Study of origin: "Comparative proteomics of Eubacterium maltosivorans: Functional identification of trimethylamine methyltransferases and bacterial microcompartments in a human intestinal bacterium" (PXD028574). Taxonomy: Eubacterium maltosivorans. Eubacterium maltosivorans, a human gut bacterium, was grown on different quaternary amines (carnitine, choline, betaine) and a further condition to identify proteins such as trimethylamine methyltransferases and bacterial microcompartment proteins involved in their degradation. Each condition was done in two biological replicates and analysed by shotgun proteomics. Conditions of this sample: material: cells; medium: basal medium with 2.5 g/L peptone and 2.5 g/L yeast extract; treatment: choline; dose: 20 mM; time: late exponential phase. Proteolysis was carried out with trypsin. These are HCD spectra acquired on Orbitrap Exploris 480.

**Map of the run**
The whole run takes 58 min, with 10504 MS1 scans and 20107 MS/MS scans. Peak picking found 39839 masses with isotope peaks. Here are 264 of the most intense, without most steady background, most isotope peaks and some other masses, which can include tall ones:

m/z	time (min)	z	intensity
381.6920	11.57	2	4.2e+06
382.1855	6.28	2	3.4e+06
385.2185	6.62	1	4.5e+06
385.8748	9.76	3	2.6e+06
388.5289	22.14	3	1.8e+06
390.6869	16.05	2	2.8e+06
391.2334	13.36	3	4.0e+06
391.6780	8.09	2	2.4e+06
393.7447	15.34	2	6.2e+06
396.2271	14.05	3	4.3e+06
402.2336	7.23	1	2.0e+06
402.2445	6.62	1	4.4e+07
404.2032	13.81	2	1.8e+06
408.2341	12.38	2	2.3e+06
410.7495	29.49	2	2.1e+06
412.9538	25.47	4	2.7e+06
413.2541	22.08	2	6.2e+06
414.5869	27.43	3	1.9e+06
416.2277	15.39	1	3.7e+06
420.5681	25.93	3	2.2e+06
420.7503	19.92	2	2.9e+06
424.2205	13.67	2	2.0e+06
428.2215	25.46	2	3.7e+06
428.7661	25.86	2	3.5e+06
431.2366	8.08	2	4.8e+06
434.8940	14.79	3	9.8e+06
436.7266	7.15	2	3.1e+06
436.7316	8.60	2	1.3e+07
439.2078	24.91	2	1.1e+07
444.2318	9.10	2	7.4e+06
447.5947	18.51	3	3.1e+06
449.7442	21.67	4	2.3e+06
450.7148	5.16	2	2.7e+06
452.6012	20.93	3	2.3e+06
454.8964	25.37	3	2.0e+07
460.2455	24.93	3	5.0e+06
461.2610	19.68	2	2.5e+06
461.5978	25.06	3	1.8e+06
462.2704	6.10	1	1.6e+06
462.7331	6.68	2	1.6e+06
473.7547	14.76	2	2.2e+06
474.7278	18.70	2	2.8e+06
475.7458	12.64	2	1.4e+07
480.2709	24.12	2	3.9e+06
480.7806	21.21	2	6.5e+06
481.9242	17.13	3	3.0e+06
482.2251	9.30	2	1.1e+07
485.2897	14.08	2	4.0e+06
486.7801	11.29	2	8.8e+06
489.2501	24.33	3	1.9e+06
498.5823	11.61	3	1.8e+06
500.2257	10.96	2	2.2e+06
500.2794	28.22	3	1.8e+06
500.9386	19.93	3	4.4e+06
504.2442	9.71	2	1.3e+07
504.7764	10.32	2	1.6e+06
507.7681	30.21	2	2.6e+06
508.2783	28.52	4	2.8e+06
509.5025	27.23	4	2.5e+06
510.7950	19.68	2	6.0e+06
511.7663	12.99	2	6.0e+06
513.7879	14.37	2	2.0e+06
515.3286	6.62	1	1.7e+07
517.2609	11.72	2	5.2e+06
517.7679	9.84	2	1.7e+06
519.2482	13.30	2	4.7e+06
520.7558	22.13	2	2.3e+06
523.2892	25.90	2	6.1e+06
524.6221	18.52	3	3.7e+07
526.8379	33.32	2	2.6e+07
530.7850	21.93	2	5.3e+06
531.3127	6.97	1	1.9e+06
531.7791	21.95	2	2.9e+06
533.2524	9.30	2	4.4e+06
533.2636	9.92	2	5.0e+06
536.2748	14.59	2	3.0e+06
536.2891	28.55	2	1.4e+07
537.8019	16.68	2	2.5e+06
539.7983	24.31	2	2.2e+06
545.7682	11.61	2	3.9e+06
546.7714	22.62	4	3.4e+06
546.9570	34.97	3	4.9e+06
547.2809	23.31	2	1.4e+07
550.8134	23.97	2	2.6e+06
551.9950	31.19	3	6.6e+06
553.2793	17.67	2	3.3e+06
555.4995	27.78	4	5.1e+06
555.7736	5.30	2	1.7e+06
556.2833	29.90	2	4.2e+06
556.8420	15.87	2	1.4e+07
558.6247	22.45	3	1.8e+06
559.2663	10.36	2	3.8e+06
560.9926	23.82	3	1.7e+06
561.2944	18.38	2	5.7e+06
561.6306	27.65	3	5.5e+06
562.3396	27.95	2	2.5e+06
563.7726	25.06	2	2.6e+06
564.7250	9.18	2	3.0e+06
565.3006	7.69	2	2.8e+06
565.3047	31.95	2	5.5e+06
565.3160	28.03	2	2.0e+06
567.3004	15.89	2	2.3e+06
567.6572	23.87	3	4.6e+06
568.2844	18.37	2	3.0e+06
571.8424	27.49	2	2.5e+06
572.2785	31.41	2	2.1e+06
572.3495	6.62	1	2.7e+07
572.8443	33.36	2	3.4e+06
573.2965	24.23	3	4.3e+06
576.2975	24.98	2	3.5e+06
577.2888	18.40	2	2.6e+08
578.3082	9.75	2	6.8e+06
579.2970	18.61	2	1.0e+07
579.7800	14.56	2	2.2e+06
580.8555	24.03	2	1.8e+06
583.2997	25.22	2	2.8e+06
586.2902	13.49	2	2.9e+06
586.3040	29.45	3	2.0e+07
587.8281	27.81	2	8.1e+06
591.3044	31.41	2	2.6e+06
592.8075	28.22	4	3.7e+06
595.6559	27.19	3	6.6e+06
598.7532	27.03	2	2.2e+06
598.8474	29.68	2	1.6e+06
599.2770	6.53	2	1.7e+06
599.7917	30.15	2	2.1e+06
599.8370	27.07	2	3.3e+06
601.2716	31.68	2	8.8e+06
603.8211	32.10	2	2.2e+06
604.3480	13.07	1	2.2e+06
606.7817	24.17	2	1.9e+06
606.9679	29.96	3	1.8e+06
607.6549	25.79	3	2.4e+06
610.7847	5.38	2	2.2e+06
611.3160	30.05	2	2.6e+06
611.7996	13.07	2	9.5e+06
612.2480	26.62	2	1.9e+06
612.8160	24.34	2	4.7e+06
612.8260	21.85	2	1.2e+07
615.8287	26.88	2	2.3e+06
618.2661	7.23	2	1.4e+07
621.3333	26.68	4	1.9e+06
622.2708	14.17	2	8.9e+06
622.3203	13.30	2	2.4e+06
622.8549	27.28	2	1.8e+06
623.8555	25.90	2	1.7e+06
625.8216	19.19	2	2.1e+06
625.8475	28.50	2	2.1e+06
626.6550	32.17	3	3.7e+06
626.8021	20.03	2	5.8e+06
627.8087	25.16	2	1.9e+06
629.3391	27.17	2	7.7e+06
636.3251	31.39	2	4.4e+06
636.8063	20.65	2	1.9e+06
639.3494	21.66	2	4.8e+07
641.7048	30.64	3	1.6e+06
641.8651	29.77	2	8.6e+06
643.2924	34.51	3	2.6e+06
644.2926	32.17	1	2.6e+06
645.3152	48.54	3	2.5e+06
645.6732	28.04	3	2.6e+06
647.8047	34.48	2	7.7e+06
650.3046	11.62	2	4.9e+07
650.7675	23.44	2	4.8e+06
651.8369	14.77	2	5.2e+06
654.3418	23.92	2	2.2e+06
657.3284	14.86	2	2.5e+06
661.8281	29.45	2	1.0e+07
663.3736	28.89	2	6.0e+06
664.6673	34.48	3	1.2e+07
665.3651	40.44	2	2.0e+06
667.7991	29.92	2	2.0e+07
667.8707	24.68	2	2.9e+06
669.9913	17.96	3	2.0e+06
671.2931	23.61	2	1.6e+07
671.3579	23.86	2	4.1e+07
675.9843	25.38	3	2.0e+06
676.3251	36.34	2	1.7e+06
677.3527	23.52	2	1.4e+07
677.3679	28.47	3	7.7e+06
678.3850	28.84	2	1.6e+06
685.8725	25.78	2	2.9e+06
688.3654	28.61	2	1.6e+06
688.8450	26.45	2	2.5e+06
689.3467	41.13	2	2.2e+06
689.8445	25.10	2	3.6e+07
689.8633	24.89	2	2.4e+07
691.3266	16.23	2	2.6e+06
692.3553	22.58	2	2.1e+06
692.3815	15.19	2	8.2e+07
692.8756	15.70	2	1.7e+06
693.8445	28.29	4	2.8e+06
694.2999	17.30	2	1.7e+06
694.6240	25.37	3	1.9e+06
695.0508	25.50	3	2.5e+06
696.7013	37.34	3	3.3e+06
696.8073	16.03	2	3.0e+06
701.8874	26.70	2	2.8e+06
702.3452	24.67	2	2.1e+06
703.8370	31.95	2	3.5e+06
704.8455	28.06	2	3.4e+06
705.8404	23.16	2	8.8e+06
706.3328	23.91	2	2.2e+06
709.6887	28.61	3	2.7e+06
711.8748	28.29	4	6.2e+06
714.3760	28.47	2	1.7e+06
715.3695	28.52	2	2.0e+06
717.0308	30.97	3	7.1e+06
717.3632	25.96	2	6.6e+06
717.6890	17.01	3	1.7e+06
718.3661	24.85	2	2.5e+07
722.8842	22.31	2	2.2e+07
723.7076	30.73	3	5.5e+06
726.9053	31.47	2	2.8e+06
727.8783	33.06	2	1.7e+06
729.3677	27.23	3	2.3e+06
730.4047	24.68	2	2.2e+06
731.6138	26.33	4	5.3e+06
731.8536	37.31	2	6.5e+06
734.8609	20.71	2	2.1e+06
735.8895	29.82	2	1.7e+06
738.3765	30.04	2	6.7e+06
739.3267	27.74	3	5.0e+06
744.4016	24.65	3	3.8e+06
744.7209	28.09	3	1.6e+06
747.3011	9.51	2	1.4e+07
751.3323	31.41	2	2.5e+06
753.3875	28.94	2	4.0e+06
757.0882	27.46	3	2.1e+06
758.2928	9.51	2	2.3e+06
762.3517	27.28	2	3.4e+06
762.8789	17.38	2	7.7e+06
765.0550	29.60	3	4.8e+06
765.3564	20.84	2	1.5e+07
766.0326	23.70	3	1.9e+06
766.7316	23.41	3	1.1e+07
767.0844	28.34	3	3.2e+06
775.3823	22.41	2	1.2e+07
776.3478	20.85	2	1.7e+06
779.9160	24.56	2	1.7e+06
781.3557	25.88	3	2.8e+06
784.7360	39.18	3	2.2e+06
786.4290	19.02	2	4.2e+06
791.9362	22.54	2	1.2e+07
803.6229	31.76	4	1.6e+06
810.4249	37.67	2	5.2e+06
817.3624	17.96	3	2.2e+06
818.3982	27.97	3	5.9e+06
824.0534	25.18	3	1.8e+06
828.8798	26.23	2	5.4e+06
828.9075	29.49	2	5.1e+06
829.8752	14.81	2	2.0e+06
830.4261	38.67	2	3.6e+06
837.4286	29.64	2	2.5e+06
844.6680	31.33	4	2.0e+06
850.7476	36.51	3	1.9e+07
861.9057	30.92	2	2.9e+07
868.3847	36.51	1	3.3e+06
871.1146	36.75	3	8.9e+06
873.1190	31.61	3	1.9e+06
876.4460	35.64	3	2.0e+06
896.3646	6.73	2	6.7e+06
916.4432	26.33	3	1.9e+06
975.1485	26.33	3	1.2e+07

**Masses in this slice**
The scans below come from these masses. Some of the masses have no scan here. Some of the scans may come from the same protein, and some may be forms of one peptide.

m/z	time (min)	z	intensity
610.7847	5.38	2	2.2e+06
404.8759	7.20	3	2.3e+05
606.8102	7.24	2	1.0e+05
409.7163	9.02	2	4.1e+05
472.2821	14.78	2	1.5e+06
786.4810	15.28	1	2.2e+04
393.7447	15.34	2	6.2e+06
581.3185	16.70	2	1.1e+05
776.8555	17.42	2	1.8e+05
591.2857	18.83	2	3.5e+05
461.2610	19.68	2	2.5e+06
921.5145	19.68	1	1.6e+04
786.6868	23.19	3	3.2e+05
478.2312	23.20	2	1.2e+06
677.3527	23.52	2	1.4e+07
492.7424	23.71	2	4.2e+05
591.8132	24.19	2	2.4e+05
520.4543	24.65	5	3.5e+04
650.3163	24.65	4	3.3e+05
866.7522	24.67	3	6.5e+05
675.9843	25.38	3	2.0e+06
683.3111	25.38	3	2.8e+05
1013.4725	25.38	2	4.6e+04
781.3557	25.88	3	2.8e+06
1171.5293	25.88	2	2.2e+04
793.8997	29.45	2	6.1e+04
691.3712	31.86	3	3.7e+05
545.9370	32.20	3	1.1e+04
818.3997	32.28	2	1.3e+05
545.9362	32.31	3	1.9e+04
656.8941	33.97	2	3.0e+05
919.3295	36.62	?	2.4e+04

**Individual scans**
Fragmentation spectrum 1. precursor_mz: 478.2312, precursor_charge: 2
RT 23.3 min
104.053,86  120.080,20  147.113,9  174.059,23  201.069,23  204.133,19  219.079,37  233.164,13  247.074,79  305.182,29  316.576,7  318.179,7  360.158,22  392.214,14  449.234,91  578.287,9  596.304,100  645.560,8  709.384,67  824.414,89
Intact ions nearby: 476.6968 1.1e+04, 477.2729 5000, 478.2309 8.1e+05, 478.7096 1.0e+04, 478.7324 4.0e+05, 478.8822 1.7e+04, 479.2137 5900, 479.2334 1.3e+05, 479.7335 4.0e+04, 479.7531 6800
Annotated peaks:
  596.30 y6+
  449.23 y5+
  824.41 y8+
  104.05 imm M
  247.07 b2+
  709.38 y7+
  219.08 a2+
  305.18 y3+
  360.16 b3+
  120.08 imm F
  204.13 y2+
  392.21 y4+
  578.29 y6-H2O+
  147.11 y1+
  318.18 int LFG
Top candidate: MDLFGSTGK
Probability correct: 0.99
Alternatives: n/a
Source protein: Fructose-1,6-bisphosphate aldolase, class II (fba, A0A4P9CD99)

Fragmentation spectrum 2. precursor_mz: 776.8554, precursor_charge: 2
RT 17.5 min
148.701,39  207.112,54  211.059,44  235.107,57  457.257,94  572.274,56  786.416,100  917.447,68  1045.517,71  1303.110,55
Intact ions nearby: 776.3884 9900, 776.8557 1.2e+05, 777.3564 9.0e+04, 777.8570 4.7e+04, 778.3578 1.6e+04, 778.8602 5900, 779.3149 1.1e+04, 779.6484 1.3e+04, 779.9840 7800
Annotated peaks:
  786.42 y7+
  457.26 y4+
  1045.52 y9+
  917.45 y8+
  235.11 b2+
  572.27 y5+
  207.11 a2+
Top candidate: AYTGDQMTLDGPQR
Probability correct: 0.90
Alternatives: n/a
Source protein: Glyceraldehyde-3-phosphate dehydrogenase (gap, A0A4P9CD46)

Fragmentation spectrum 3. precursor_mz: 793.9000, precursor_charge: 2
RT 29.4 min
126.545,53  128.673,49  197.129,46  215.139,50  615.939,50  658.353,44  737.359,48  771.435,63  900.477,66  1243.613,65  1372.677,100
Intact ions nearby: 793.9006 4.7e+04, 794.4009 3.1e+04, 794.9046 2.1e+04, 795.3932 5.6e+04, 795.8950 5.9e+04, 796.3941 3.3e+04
Annotated peaks:
  900.48 y7+
  1243.61 y10+
  771.44 y6+
  215.14 b2+
  737.36 y12++
  197.13 b2-H2O+
  658.35 y5+
Top candidate: LTEDDLELYGKYK
Probability correct: 0.99
Alternatives: n/a
Source protein: Formate--tetrahydrofolate ligase (fhs, A0A4P9C900)

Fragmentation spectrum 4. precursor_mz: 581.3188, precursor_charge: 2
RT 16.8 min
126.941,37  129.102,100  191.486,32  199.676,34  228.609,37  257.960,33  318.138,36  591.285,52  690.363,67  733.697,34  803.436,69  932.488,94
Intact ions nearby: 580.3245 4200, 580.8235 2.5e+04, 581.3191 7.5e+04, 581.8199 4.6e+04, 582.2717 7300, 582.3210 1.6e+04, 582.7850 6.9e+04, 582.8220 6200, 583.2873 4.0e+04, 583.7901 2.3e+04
Annotated peaks:
  932.49 y7+
  803.44 y6+
  690.36 y5+
  591.29 y4+
Top candidate: TKELVEIC[Propionamide]R
Probability correct: 0.70
Alternatives: none of these (0.30)
Source protein: Fructose-1,6-bisphosphate aldolase, class II (fba, A0A4P9CD99), if the peptide is right

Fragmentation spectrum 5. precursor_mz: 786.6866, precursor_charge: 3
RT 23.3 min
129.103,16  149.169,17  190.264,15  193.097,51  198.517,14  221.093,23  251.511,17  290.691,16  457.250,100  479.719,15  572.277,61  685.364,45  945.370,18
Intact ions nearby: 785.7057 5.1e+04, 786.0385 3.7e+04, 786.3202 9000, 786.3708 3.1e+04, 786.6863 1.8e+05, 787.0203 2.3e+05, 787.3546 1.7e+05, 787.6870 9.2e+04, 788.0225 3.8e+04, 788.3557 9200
Annotated peaks:
  457.25 y4+
  572.28 y5+
  193.10 a2+
  685.36 y6+
  221.09 b2+
Top candidate: GYMTTVHAYTGDQM[Oxidation]TLDGPQR
Probability correct: 0.35
Alternatives: GYM[Oxidation]TTVHAYTGDQMTLDGPQR (0.25); none of these (0.40)
The doubt is over which residue is modified.
Source protein: Glyceraldehyde-3-phosphate dehydrogenase (gap, A0A4P9CD46), if the peptide is right

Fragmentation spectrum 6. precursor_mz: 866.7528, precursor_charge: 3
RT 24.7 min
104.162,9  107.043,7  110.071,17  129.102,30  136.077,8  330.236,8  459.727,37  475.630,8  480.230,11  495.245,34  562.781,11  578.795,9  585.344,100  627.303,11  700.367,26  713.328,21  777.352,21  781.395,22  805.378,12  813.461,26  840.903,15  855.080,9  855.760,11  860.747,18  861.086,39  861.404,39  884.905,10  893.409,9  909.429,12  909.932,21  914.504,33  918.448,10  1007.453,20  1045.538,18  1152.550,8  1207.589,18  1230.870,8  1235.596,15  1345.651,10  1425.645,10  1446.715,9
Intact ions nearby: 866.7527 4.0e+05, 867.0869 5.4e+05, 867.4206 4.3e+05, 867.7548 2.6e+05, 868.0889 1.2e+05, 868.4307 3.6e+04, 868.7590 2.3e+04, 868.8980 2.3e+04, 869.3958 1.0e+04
Annotated peaks:
  585.34 y5+
  861.09 precursor-NH3+++
  459.73 b8++
  495.25 b9++
  914.50 y8+
  129.10 y1-H2O+
  700.37 y6+
  813.46 y7+
  781.40 b7+
  777.35 b14++
  909.93 y16++ 13C
  713.33 b13++
  1007.45 b18++
  1045.54 y9+
  860.75 precursor-H2O+++
  110.07 imm H
  840.90 y15++
  1235.60 y22++
  909.43 y16++
  805.38 y14++
  480.23 b4+
  627.30 b11++
  1425.65 b13+
  1345.65 y12+
  918.45 b8+
  893.41 b16++
  578.80 y10-NH3++
  1446.72 y13+
  1152.55 b10+
  136.08 imm Y
Top candidate: KGYMTTVHAYTGDQMTLDGPQRK
Probability correct: 0.99
Alternatives: n/a
Source protein: Glyceraldehyde-3-phosphate dehydrogenase (gap, A0A4P9CD46)

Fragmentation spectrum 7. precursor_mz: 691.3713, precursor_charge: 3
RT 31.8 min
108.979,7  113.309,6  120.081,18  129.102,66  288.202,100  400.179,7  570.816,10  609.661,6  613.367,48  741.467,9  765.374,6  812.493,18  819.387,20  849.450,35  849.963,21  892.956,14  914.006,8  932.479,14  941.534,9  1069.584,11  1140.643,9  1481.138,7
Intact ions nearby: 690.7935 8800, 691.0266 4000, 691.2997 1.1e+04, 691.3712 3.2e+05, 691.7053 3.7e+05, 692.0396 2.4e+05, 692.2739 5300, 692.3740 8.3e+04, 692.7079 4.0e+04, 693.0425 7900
Annotated peaks:
  288.20 y2+
  613.37 y5+
  849.45 y15++
  819.39 b7+
  120.08 imm F
  812.49 y7+
  932.48 b8+
  892.96 b16++
  1069.58 y9+
  570.82 y10++
  1140.64 y10+
  941.53 y8+
  741.47 y6+
  400.18 int AQEA
Top candidate: [Acetyl]-GFKSDIEIAQEAKPLDIR
Probability correct: 0.99
Alternatives: n/a
Source protein: Formate--tetrahydrofolate ligase (fhs, A0A4P9C900)

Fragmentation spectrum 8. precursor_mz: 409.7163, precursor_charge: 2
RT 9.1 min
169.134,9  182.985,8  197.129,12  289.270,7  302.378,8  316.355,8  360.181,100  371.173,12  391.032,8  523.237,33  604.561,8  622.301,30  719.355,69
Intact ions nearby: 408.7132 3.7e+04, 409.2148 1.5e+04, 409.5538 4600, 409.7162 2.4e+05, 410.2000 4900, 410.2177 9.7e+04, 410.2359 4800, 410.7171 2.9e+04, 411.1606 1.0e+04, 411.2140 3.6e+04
Annotated peaks:
  360.18 y6++
  719.36 y6+
  523.24 y4+
  622.30 y5+
  197.13 b2+
  371.17 int PVC[Propionamide]
  169.13 a2+
Top candidate: VPVC[Propionamide]MAK
Probability correct: 0.70
Alternatives: none of these (0.30)
Source protein: Formate--tetrahydrofolate ligase (fhs, A0A4P9C900), if the peptide is right

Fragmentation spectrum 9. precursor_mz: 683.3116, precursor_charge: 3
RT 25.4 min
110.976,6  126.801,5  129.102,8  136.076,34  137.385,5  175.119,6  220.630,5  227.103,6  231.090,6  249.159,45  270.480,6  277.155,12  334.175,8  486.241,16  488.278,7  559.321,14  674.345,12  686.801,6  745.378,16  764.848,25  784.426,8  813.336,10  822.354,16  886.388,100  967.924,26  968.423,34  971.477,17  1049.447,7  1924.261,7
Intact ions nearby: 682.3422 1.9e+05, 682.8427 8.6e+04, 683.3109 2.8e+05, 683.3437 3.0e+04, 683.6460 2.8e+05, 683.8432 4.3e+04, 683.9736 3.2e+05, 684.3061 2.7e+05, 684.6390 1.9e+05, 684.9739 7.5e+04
Annotated peaks:
  886.39 y17++
  249.16 a2+
  968.42 y18++ 13C
  136.08 imm Y
  967.92 y18++
  764.85 y14++
  971.48 y9+
  745.38 y7+
  822.35 y15++
  486.24 y9++
  559.32 y5+
  277.16 b2+
  674.35 y6+
  813.34 b8+
  334.18 b3+
  488.28 y4+
  686.80 y12++
  227.10 int PE
  175.12 y1+
Top candidate: IYGADGVDYTPEADAEIAR plus a sodium ion in place of a proton (+21.982 Da), site not determined
Probability correct: 0.90
Alternatives: n/a
Source protein: Formate--tetrahydrofolate ligase (fhs, A0A4P9C900)

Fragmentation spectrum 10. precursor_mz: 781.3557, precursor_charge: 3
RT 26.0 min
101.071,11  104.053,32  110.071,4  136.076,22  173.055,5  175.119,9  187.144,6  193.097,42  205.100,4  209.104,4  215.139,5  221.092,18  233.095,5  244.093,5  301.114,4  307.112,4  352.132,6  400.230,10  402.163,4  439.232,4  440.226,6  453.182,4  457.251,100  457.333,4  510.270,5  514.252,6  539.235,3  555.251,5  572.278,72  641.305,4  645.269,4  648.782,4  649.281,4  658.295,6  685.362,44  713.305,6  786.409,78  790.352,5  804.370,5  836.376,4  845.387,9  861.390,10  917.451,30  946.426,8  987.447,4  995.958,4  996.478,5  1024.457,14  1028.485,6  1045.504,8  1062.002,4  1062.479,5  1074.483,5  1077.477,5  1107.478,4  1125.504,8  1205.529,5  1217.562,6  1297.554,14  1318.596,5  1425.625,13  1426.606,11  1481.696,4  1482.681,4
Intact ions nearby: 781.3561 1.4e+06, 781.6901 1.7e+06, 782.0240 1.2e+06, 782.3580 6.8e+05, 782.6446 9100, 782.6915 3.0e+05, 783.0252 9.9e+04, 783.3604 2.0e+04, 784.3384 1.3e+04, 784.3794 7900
Relative to scan 2, the neutral mass is about 789.35 Da heavier. The peaks in common include that scan's y4+, y5+, y7+, y8+ and y9+. Shifted by that mass: scan 2's b2+ to 1024.46 (b9+ here).
Annotated peaks:
  457.25 y4+
  786.41 y7+
  572.28 y5+
  685.36 y6+
  193.10 a2+
  104.05 imm M
  917.45 y8+
  136.08 imm Y
  221.09 b2+
  1024.46 b9+
  1297.55 b12+
  1425.63 b13+
  101.07 imm Q
  861.39 b8+
  400.23 y3+
  175.12 y1+
  845.39 y15++
  1045.50 y9+
  1125.50 b10+
  1217.56 y11+
  352.13 b3+
  713.31 b13++
  187.14 int TL-CO
  1028.49 y9-NH3+
  514.25 y9-H2O++
  440.23 y4-NH3+
  215.14 int TL
  790.35 b7+
  1318.60 y12+
  233.10 int MT
  244.09 int DQ
  173.06 int GD
  555.25 y5-NH3+
  402.16 int TGDQ
  995.96 y18++
  649.28 b12++
  209.10 int HA
  439.23 int TTVH
  453.18 b4+
  205.10 int MT-CO
  301.11 int GDQ
  110.07 imm H
  836.38 y15-H2O++
  1107.48 b10-H2O+
  987.45 y18-NH3++
Top candidate: GYMTTVHAYTGDQMTLDGPQR
Probability correct: 0.99
Alternatives: n/a
Source protein: Glyceraldehyde-3-phosphate dehydrogenase (gap, A0A4P9CD46)

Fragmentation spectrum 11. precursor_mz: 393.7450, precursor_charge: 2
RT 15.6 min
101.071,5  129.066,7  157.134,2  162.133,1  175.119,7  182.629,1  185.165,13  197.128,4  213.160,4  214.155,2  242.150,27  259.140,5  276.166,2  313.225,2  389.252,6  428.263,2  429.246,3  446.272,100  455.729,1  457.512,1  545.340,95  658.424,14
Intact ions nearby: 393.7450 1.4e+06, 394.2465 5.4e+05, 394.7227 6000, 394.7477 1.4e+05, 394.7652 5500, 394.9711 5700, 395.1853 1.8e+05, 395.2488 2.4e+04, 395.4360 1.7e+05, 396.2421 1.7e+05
Annotated peaks:
  446.27 y4+
  545.34 y5+
  242.15 b3+
  658.42 y6+
  185.17 int IV-CO
  175.12 y1+
  129.07 b2+
  389.25 y3+
  259.14 y2-NH3+
  101.07 a2+
  213.16 int IV
  429.25 y4-NH3+
  214.16 a3+
  276.17 y2+
  428.26 y4-H2O+
Top candidate: GAIVGLTR
Probability correct: 0.99
Alternatives: n/a
Source protein: Glycerol kinase (glpK, A0A4P9C9B7)

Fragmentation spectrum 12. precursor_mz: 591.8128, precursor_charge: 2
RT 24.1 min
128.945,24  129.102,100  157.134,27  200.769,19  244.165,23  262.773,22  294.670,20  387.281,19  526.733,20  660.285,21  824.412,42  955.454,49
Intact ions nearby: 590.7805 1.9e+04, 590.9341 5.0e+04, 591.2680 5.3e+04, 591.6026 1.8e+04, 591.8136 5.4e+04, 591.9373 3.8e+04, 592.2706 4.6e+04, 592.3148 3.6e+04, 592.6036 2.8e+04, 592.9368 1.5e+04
Annotated peaks:
  129.10 y1-H2O+
  955.45 y9+
  824.41 y8+
Top candidate: VKMDLFGSTGK
Probability correct: 0.60
Alternatives: none of these (0.40)
Source protein: Fructose-1,6-bisphosphate aldolase, class II (fba, A0A4P9CD99), if the peptide is right

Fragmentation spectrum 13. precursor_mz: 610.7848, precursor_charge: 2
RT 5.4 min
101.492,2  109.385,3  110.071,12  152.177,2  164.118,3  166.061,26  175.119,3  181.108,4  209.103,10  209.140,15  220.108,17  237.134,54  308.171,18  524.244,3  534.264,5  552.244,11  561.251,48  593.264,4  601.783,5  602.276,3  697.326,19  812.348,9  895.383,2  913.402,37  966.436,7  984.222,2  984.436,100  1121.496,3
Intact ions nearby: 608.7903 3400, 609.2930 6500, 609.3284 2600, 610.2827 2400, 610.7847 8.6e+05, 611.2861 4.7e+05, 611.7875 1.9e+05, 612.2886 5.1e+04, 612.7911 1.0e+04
Annotated peaks:
  984.44 y9+
  237.13 b2+
  561.25 y10++
  913.40 y8+
  697.33 y6+
  308.17 b3+
  209.14 a2+
  110.07 imm H
  552.24 y10-H2O++
  209.10 int HA
  812.35 y7+
  601.78 precursor-H2O++
  534.26 y5+
  181.11 int HA-CO
  175.12 y1+
  524.24 b5+
  602.28 precursor-NH3++
  1121.50 y10+
  895.38 y8-H2O+
Top candidate: VHATDYSNASR
Probability correct: 0.99
Alternatives: n/a
Source protein: Glycerol kinase (glpK, A0A4P9C9B7)

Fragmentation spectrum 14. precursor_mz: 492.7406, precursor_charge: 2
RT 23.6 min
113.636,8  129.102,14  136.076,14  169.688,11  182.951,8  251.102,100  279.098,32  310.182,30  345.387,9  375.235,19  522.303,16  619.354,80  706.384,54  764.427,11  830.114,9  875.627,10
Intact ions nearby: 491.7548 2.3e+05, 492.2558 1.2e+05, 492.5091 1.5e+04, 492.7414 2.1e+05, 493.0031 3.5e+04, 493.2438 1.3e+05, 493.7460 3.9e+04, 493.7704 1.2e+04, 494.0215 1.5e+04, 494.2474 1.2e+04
Annotated peaks:
  251.10 a2+
  619.35 y5+
  706.38 y6+
  279.10 b2+
  310.18 y5++
  375.24 y3+
  522.30 y4+
  136.08 imm Y
Top candidate: DYSPFLSR
Probability correct: 0.98
Alternatives: n/a
Source protein: Phage major capsid protein (CPZ25_007030, A0A4P9C6I5)

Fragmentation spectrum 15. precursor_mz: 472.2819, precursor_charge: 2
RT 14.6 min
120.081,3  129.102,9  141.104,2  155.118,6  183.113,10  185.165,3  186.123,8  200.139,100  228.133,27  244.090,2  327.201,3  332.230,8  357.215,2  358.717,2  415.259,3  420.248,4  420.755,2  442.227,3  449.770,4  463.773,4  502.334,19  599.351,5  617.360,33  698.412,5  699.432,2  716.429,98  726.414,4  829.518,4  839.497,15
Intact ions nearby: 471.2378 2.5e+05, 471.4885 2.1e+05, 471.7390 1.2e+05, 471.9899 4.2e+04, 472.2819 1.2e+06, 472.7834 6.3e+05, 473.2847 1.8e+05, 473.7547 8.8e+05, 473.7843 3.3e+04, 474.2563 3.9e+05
Annotated peaks:
  200.14 a2+
  716.43 y7+
  617.36 y6+
  228.13 b2+
  502.33 y5+
  129.10 y1-H2O+
  332.23 y3+
  186.12 int GK
  599.35 y6-H2O+
  698.41 y7-H2O+
  463.77 precursor-NH3++
  829.52 y8+
  415.26 y8++
  442.23 b4+
  327.20 b3+
  358.72 y7++
Top candidate: NIVDGLGKK
Probability correct: 0.99
Alternatives: n/a
Source protein: Formate--tetrahydrofolate ligase (fhs, A0A4P9C900)

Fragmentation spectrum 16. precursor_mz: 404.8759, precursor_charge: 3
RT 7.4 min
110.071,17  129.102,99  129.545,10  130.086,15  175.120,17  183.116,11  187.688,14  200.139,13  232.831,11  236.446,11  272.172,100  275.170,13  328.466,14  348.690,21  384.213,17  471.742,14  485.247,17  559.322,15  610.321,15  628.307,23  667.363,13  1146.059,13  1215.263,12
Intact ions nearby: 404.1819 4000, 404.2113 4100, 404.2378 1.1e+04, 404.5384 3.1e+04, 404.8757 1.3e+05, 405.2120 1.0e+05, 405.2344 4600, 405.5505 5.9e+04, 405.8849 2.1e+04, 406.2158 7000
Annotated peaks:
  129.10 y1-H2O+
  348.69 y7++
  110.07 imm H
  485.25 y10++
  384.21 y8++
  559.32 y6+
  130.09 y1-NH3+
  200.14 y2-H2O+
  275.17 y3+
Top candidate: DKAMAHVNAGAK
Probability correct: 0.90
Alternatives: n/a
Source protein: Glyceraldehyde-3-phosphate dehydrogenase (gap, A0A4P9CD46)

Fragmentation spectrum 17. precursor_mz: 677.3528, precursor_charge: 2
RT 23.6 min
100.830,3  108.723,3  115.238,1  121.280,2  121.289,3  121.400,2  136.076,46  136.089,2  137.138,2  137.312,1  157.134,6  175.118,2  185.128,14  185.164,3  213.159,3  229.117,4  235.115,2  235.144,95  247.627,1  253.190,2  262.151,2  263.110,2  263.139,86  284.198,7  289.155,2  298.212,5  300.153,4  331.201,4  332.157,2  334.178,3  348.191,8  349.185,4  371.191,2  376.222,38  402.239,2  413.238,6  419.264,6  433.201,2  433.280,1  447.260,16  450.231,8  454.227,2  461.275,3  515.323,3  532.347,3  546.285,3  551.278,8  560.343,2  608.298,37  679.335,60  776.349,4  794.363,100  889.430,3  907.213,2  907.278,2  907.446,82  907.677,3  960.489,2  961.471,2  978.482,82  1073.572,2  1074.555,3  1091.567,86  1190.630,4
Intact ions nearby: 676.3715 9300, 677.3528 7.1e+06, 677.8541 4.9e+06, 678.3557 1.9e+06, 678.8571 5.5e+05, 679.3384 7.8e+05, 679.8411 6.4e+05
Annotated peaks:
  794.36 y8+
  235.14 a2+
  263.14 b2+
  1091.57 y11+
  907.45 y9+
  978.48 y10+
  679.34 y7+
  136.08 imm Y
  376.22 b3+
  608.30 y6+
  447.26 b4+
  185.13 int LA
  450.23 y4+
  551.28 y5+
  284.20 int VLA
  419.26 a4+
  157.13 int LA-CO
  413.24 int LALD
  298.21 int LAL
  776.35 y8-H2O+
  349.19 y3+
  229.12 int LD
  300.15 int ALD
  1190.63 y12+
  889.43 y9-H2O+
  546.29 y11++
  213.16 int VL
  532.35 a5+
  185.16 int VL-CO
  454.23 y9++
  175.12 y1+
  560.34 b5+
  262.15 y2+
  332.16 y3-NH3+
  433.20 y4-NH3+
  371.19 int ALDA
Top candidate: YVLALDAGTTSSR
Probability correct: 0.99
Alternatives: n/a
Source protein: Glycerol kinase (glpK, A0A4P9C9B7)

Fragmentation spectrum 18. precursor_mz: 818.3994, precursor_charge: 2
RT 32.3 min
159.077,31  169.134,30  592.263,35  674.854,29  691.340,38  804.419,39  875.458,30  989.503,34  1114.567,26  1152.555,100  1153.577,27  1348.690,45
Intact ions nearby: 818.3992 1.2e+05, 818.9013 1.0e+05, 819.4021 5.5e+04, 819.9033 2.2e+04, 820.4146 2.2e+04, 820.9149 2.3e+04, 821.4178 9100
Annotated peaks:
  1152.56 y9+
  1348.69 y11+
  804.42 y6+
  691.34 y5+
  592.26 y4+
  989.50 y8+
  159.08 b2+
  875.46 y7+
  674.85 y11++
Top candidate: TGEPVYNAIVWQCR
Probability correct: 0.99
Alternatives: n/a
Source protein: Glycerol kinase (glpK, A0A4P9C9B7)

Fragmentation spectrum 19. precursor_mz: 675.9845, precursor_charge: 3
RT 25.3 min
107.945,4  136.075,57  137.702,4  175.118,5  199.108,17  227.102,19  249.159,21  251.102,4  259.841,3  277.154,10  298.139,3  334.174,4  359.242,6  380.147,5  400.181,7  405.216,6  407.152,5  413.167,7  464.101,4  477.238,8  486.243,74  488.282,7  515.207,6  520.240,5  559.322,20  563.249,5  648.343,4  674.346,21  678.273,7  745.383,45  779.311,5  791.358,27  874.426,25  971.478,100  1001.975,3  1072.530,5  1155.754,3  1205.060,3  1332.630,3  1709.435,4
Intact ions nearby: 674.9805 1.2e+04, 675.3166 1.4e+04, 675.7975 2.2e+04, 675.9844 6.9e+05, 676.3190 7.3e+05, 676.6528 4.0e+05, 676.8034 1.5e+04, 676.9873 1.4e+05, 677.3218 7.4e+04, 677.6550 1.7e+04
Relative to scan 9, the neutral mass is about 21.98 Da lighter. Recurring here: scan 9's b3+, y1+, y4+, y5+, y6+, y7+, y9+ and y9++. Shifted by that mass: that scan's b8+ to 791.36.
Annotated peaks:
  971.48 y9+
  486.24 y9++
  136.08 imm Y
  745.38 y7+
  791.36 b8+
  874.43 y8+
  674.35 y6+
  249.16 a2+
  559.32 y5+
  227.10 int PE
  199.11 int TP
  277.15 b2+
  477.24 y9-H2O++
  488.28 y4+
  413.17 int PEAD
  359.24 y3+
  405.22 b4+
  380.15 int DYT
  1072.53 y10+
  407.15 int YGAD
  520.24 b5+
  175.12 y1+
  334.17 b3+
  298.14 int PEA
Top candidate: IYGADGVDYTPEADAEIAR
Probability correct: 0.99
Alternatives: n/a
Source protein: Formate--tetrahydrofolate ligase (fhs, A0A4P9C900)

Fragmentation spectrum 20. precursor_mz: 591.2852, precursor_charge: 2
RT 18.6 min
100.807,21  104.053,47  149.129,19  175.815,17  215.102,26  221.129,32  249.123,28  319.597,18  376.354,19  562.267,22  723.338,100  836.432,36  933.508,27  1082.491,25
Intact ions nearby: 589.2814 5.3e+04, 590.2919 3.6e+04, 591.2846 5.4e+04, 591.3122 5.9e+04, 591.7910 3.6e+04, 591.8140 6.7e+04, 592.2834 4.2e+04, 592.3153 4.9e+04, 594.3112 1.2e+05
Annotated peaks:
  723.34 y6+
  104.05 imm M
  836.43 y7+
  215.10 b2+
  1082.49 y9+
Top candidate: VDMITMQSTR
Probability correct: 0.90
Alternatives: n/a
Source protein: Phage major capsid protein (CPZ25_007030, A0A4P9C6I5)

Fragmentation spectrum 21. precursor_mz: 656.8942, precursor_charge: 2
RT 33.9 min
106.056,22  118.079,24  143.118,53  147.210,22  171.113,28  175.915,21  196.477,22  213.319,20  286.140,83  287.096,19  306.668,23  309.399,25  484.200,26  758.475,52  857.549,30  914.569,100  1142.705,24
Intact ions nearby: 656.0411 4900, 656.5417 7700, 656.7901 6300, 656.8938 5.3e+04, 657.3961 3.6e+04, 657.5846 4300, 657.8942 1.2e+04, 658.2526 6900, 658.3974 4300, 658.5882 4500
Annotated peaks:
  914.57 y9+
  286.14 b3+
  143.12 a2+
  758.48 y7+
  857.55 y8+
  171.11 b2+
Top candidate: GIDLGVANSILIK
Probability correct: 0.90
Alternatives: n/a
Source protein: Enolase (eno, A0A4P9C965)

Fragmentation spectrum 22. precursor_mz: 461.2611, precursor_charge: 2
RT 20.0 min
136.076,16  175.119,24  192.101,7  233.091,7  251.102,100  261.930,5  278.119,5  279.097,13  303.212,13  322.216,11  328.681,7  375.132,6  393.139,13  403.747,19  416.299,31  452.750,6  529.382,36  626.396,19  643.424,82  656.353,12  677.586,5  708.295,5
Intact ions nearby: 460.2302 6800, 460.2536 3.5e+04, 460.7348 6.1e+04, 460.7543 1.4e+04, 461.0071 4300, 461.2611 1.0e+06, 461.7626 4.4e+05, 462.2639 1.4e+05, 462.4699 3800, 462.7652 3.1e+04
Annotated peaks:
  251.10 a2+
  643.42 y5+
  529.38 y4+
  416.30 y3+
  175.12 y1+
  403.75 y6++
  626.40 y5-NH3+
  136.08 imm Y
  279.10 b2+
  393.14 b3+
  303.21 y2+
  322.22 y5++
  452.75 precursor-NH3++
  375.13 b3-H2O+
Top candidate: DYNLLKR
Probability correct: 0.99
Alternatives: n/a
Source protein: Formate--tetrahydrofolate ligase (fhs, A0A4P9C900)

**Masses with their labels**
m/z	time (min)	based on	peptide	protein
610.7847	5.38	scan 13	VHATDYSNASR	glpK
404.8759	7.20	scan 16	DKAMAHVNAGAK	gap
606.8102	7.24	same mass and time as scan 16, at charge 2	DKAMAHVNAGAK	gap
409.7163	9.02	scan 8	VPVC[Propionamide]MAK (uncertain)	fhs, if the peptide is right
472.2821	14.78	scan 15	NIVDGLGKK	fhs
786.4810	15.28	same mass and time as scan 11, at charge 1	GAIVGLTR	glpK
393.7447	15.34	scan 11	GAIVGLTR	glpK
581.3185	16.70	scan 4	TKELVEIC[Propionamide]R (uncertain)	fba, if the peptide is right
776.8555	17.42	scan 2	AYTGDQMTLDGPQR	gap
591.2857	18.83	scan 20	VDMITMQSTR	Phage major capsid protein (A0A4P9C6I5)
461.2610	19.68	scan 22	DYNLLKR	fhs
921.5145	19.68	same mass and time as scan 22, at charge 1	DYNLLKR	fhs
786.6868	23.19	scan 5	GYMTTVHAYTGDQM[Oxidation]TLDGPQR (only a guess)	gap, if the peptide is right
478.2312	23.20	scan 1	MDLFGSTGK	fba
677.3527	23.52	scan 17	YVLALDAGTTSSR	glpK
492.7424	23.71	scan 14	DYSPFLSR	Phage major capsid protein (A0A4P9C6I5)
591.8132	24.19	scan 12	VKMDLFGSTGK (uncertain)	fba, if the peptide is right
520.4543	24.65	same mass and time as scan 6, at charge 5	KGYMTTVHAYTGDQMTLDGPQRK	gap
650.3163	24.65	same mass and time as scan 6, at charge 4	KGYMTTVHAYTGDQMTLDGPQRK	gap
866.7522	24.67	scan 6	KGYMTTVHAYTGDQMTLDGPQRK	gap
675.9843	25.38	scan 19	IYGADGVDYTPEADAEIAR	fhs
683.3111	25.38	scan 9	IYGADGVDYTPEADAEIAR, carrying a sodium ion in place of a proton (+21.982 Da) at an undetermined site	fhs
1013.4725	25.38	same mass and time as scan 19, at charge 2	IYGADGVDYTPEADAEIAR	fhs
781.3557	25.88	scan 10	GYMTTVHAYTGDQMTLDGPQR	gap
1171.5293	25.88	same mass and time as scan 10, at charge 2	GYMTTVHAYTGDQMTLDGPQR	gap
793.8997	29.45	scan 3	LTEDDLELYGKYK	fhs
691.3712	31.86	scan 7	[Acetyl]-GFKSDIEIAQEAKPLDIR	fhs
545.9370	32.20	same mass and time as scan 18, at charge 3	TGEPVYNAIVWQCR	glpK
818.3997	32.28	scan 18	TGEPVYNAIVWQCR	glpK
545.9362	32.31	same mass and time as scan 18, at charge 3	TGEPVYNAIVWQCR	glpK
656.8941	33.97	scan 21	GIDLGVANSILIK	eno
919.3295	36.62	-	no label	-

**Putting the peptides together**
- Scans 2, 6, 10 and 16: 4 peptides of Glyceraldehyde-3-phosphate dehydrogenase (gap, A0A4P9CD46). These scans cover residues 106-117 and 173-195 of its 337 residues. Scan 5 may belong here too.
- Scans 3, 7, 9, 15, 19 and 22: 5 peptides of Formate--tetrahydrofolate ligase (fhs, A0A4P9C900). These scans cover residues 2-19, 27-39, 43-49, 177-185 and 458-476 of its 559 residues. Scan 8 may belong here too.
- Scans 11, 13, 17 and 18: 4 peptides of Glycerol kinase (glpK, A0A4P9C9B7). These scans cover residues 5-17, 93-106, 179-189 and 360-367 of its 498 residues.
- Scans 14 and 20: 2 peptides of Phage major capsid protein (CPZ25_007030, A0A4P9C6I5). These scans cover residues 38-55 of its 313 residues.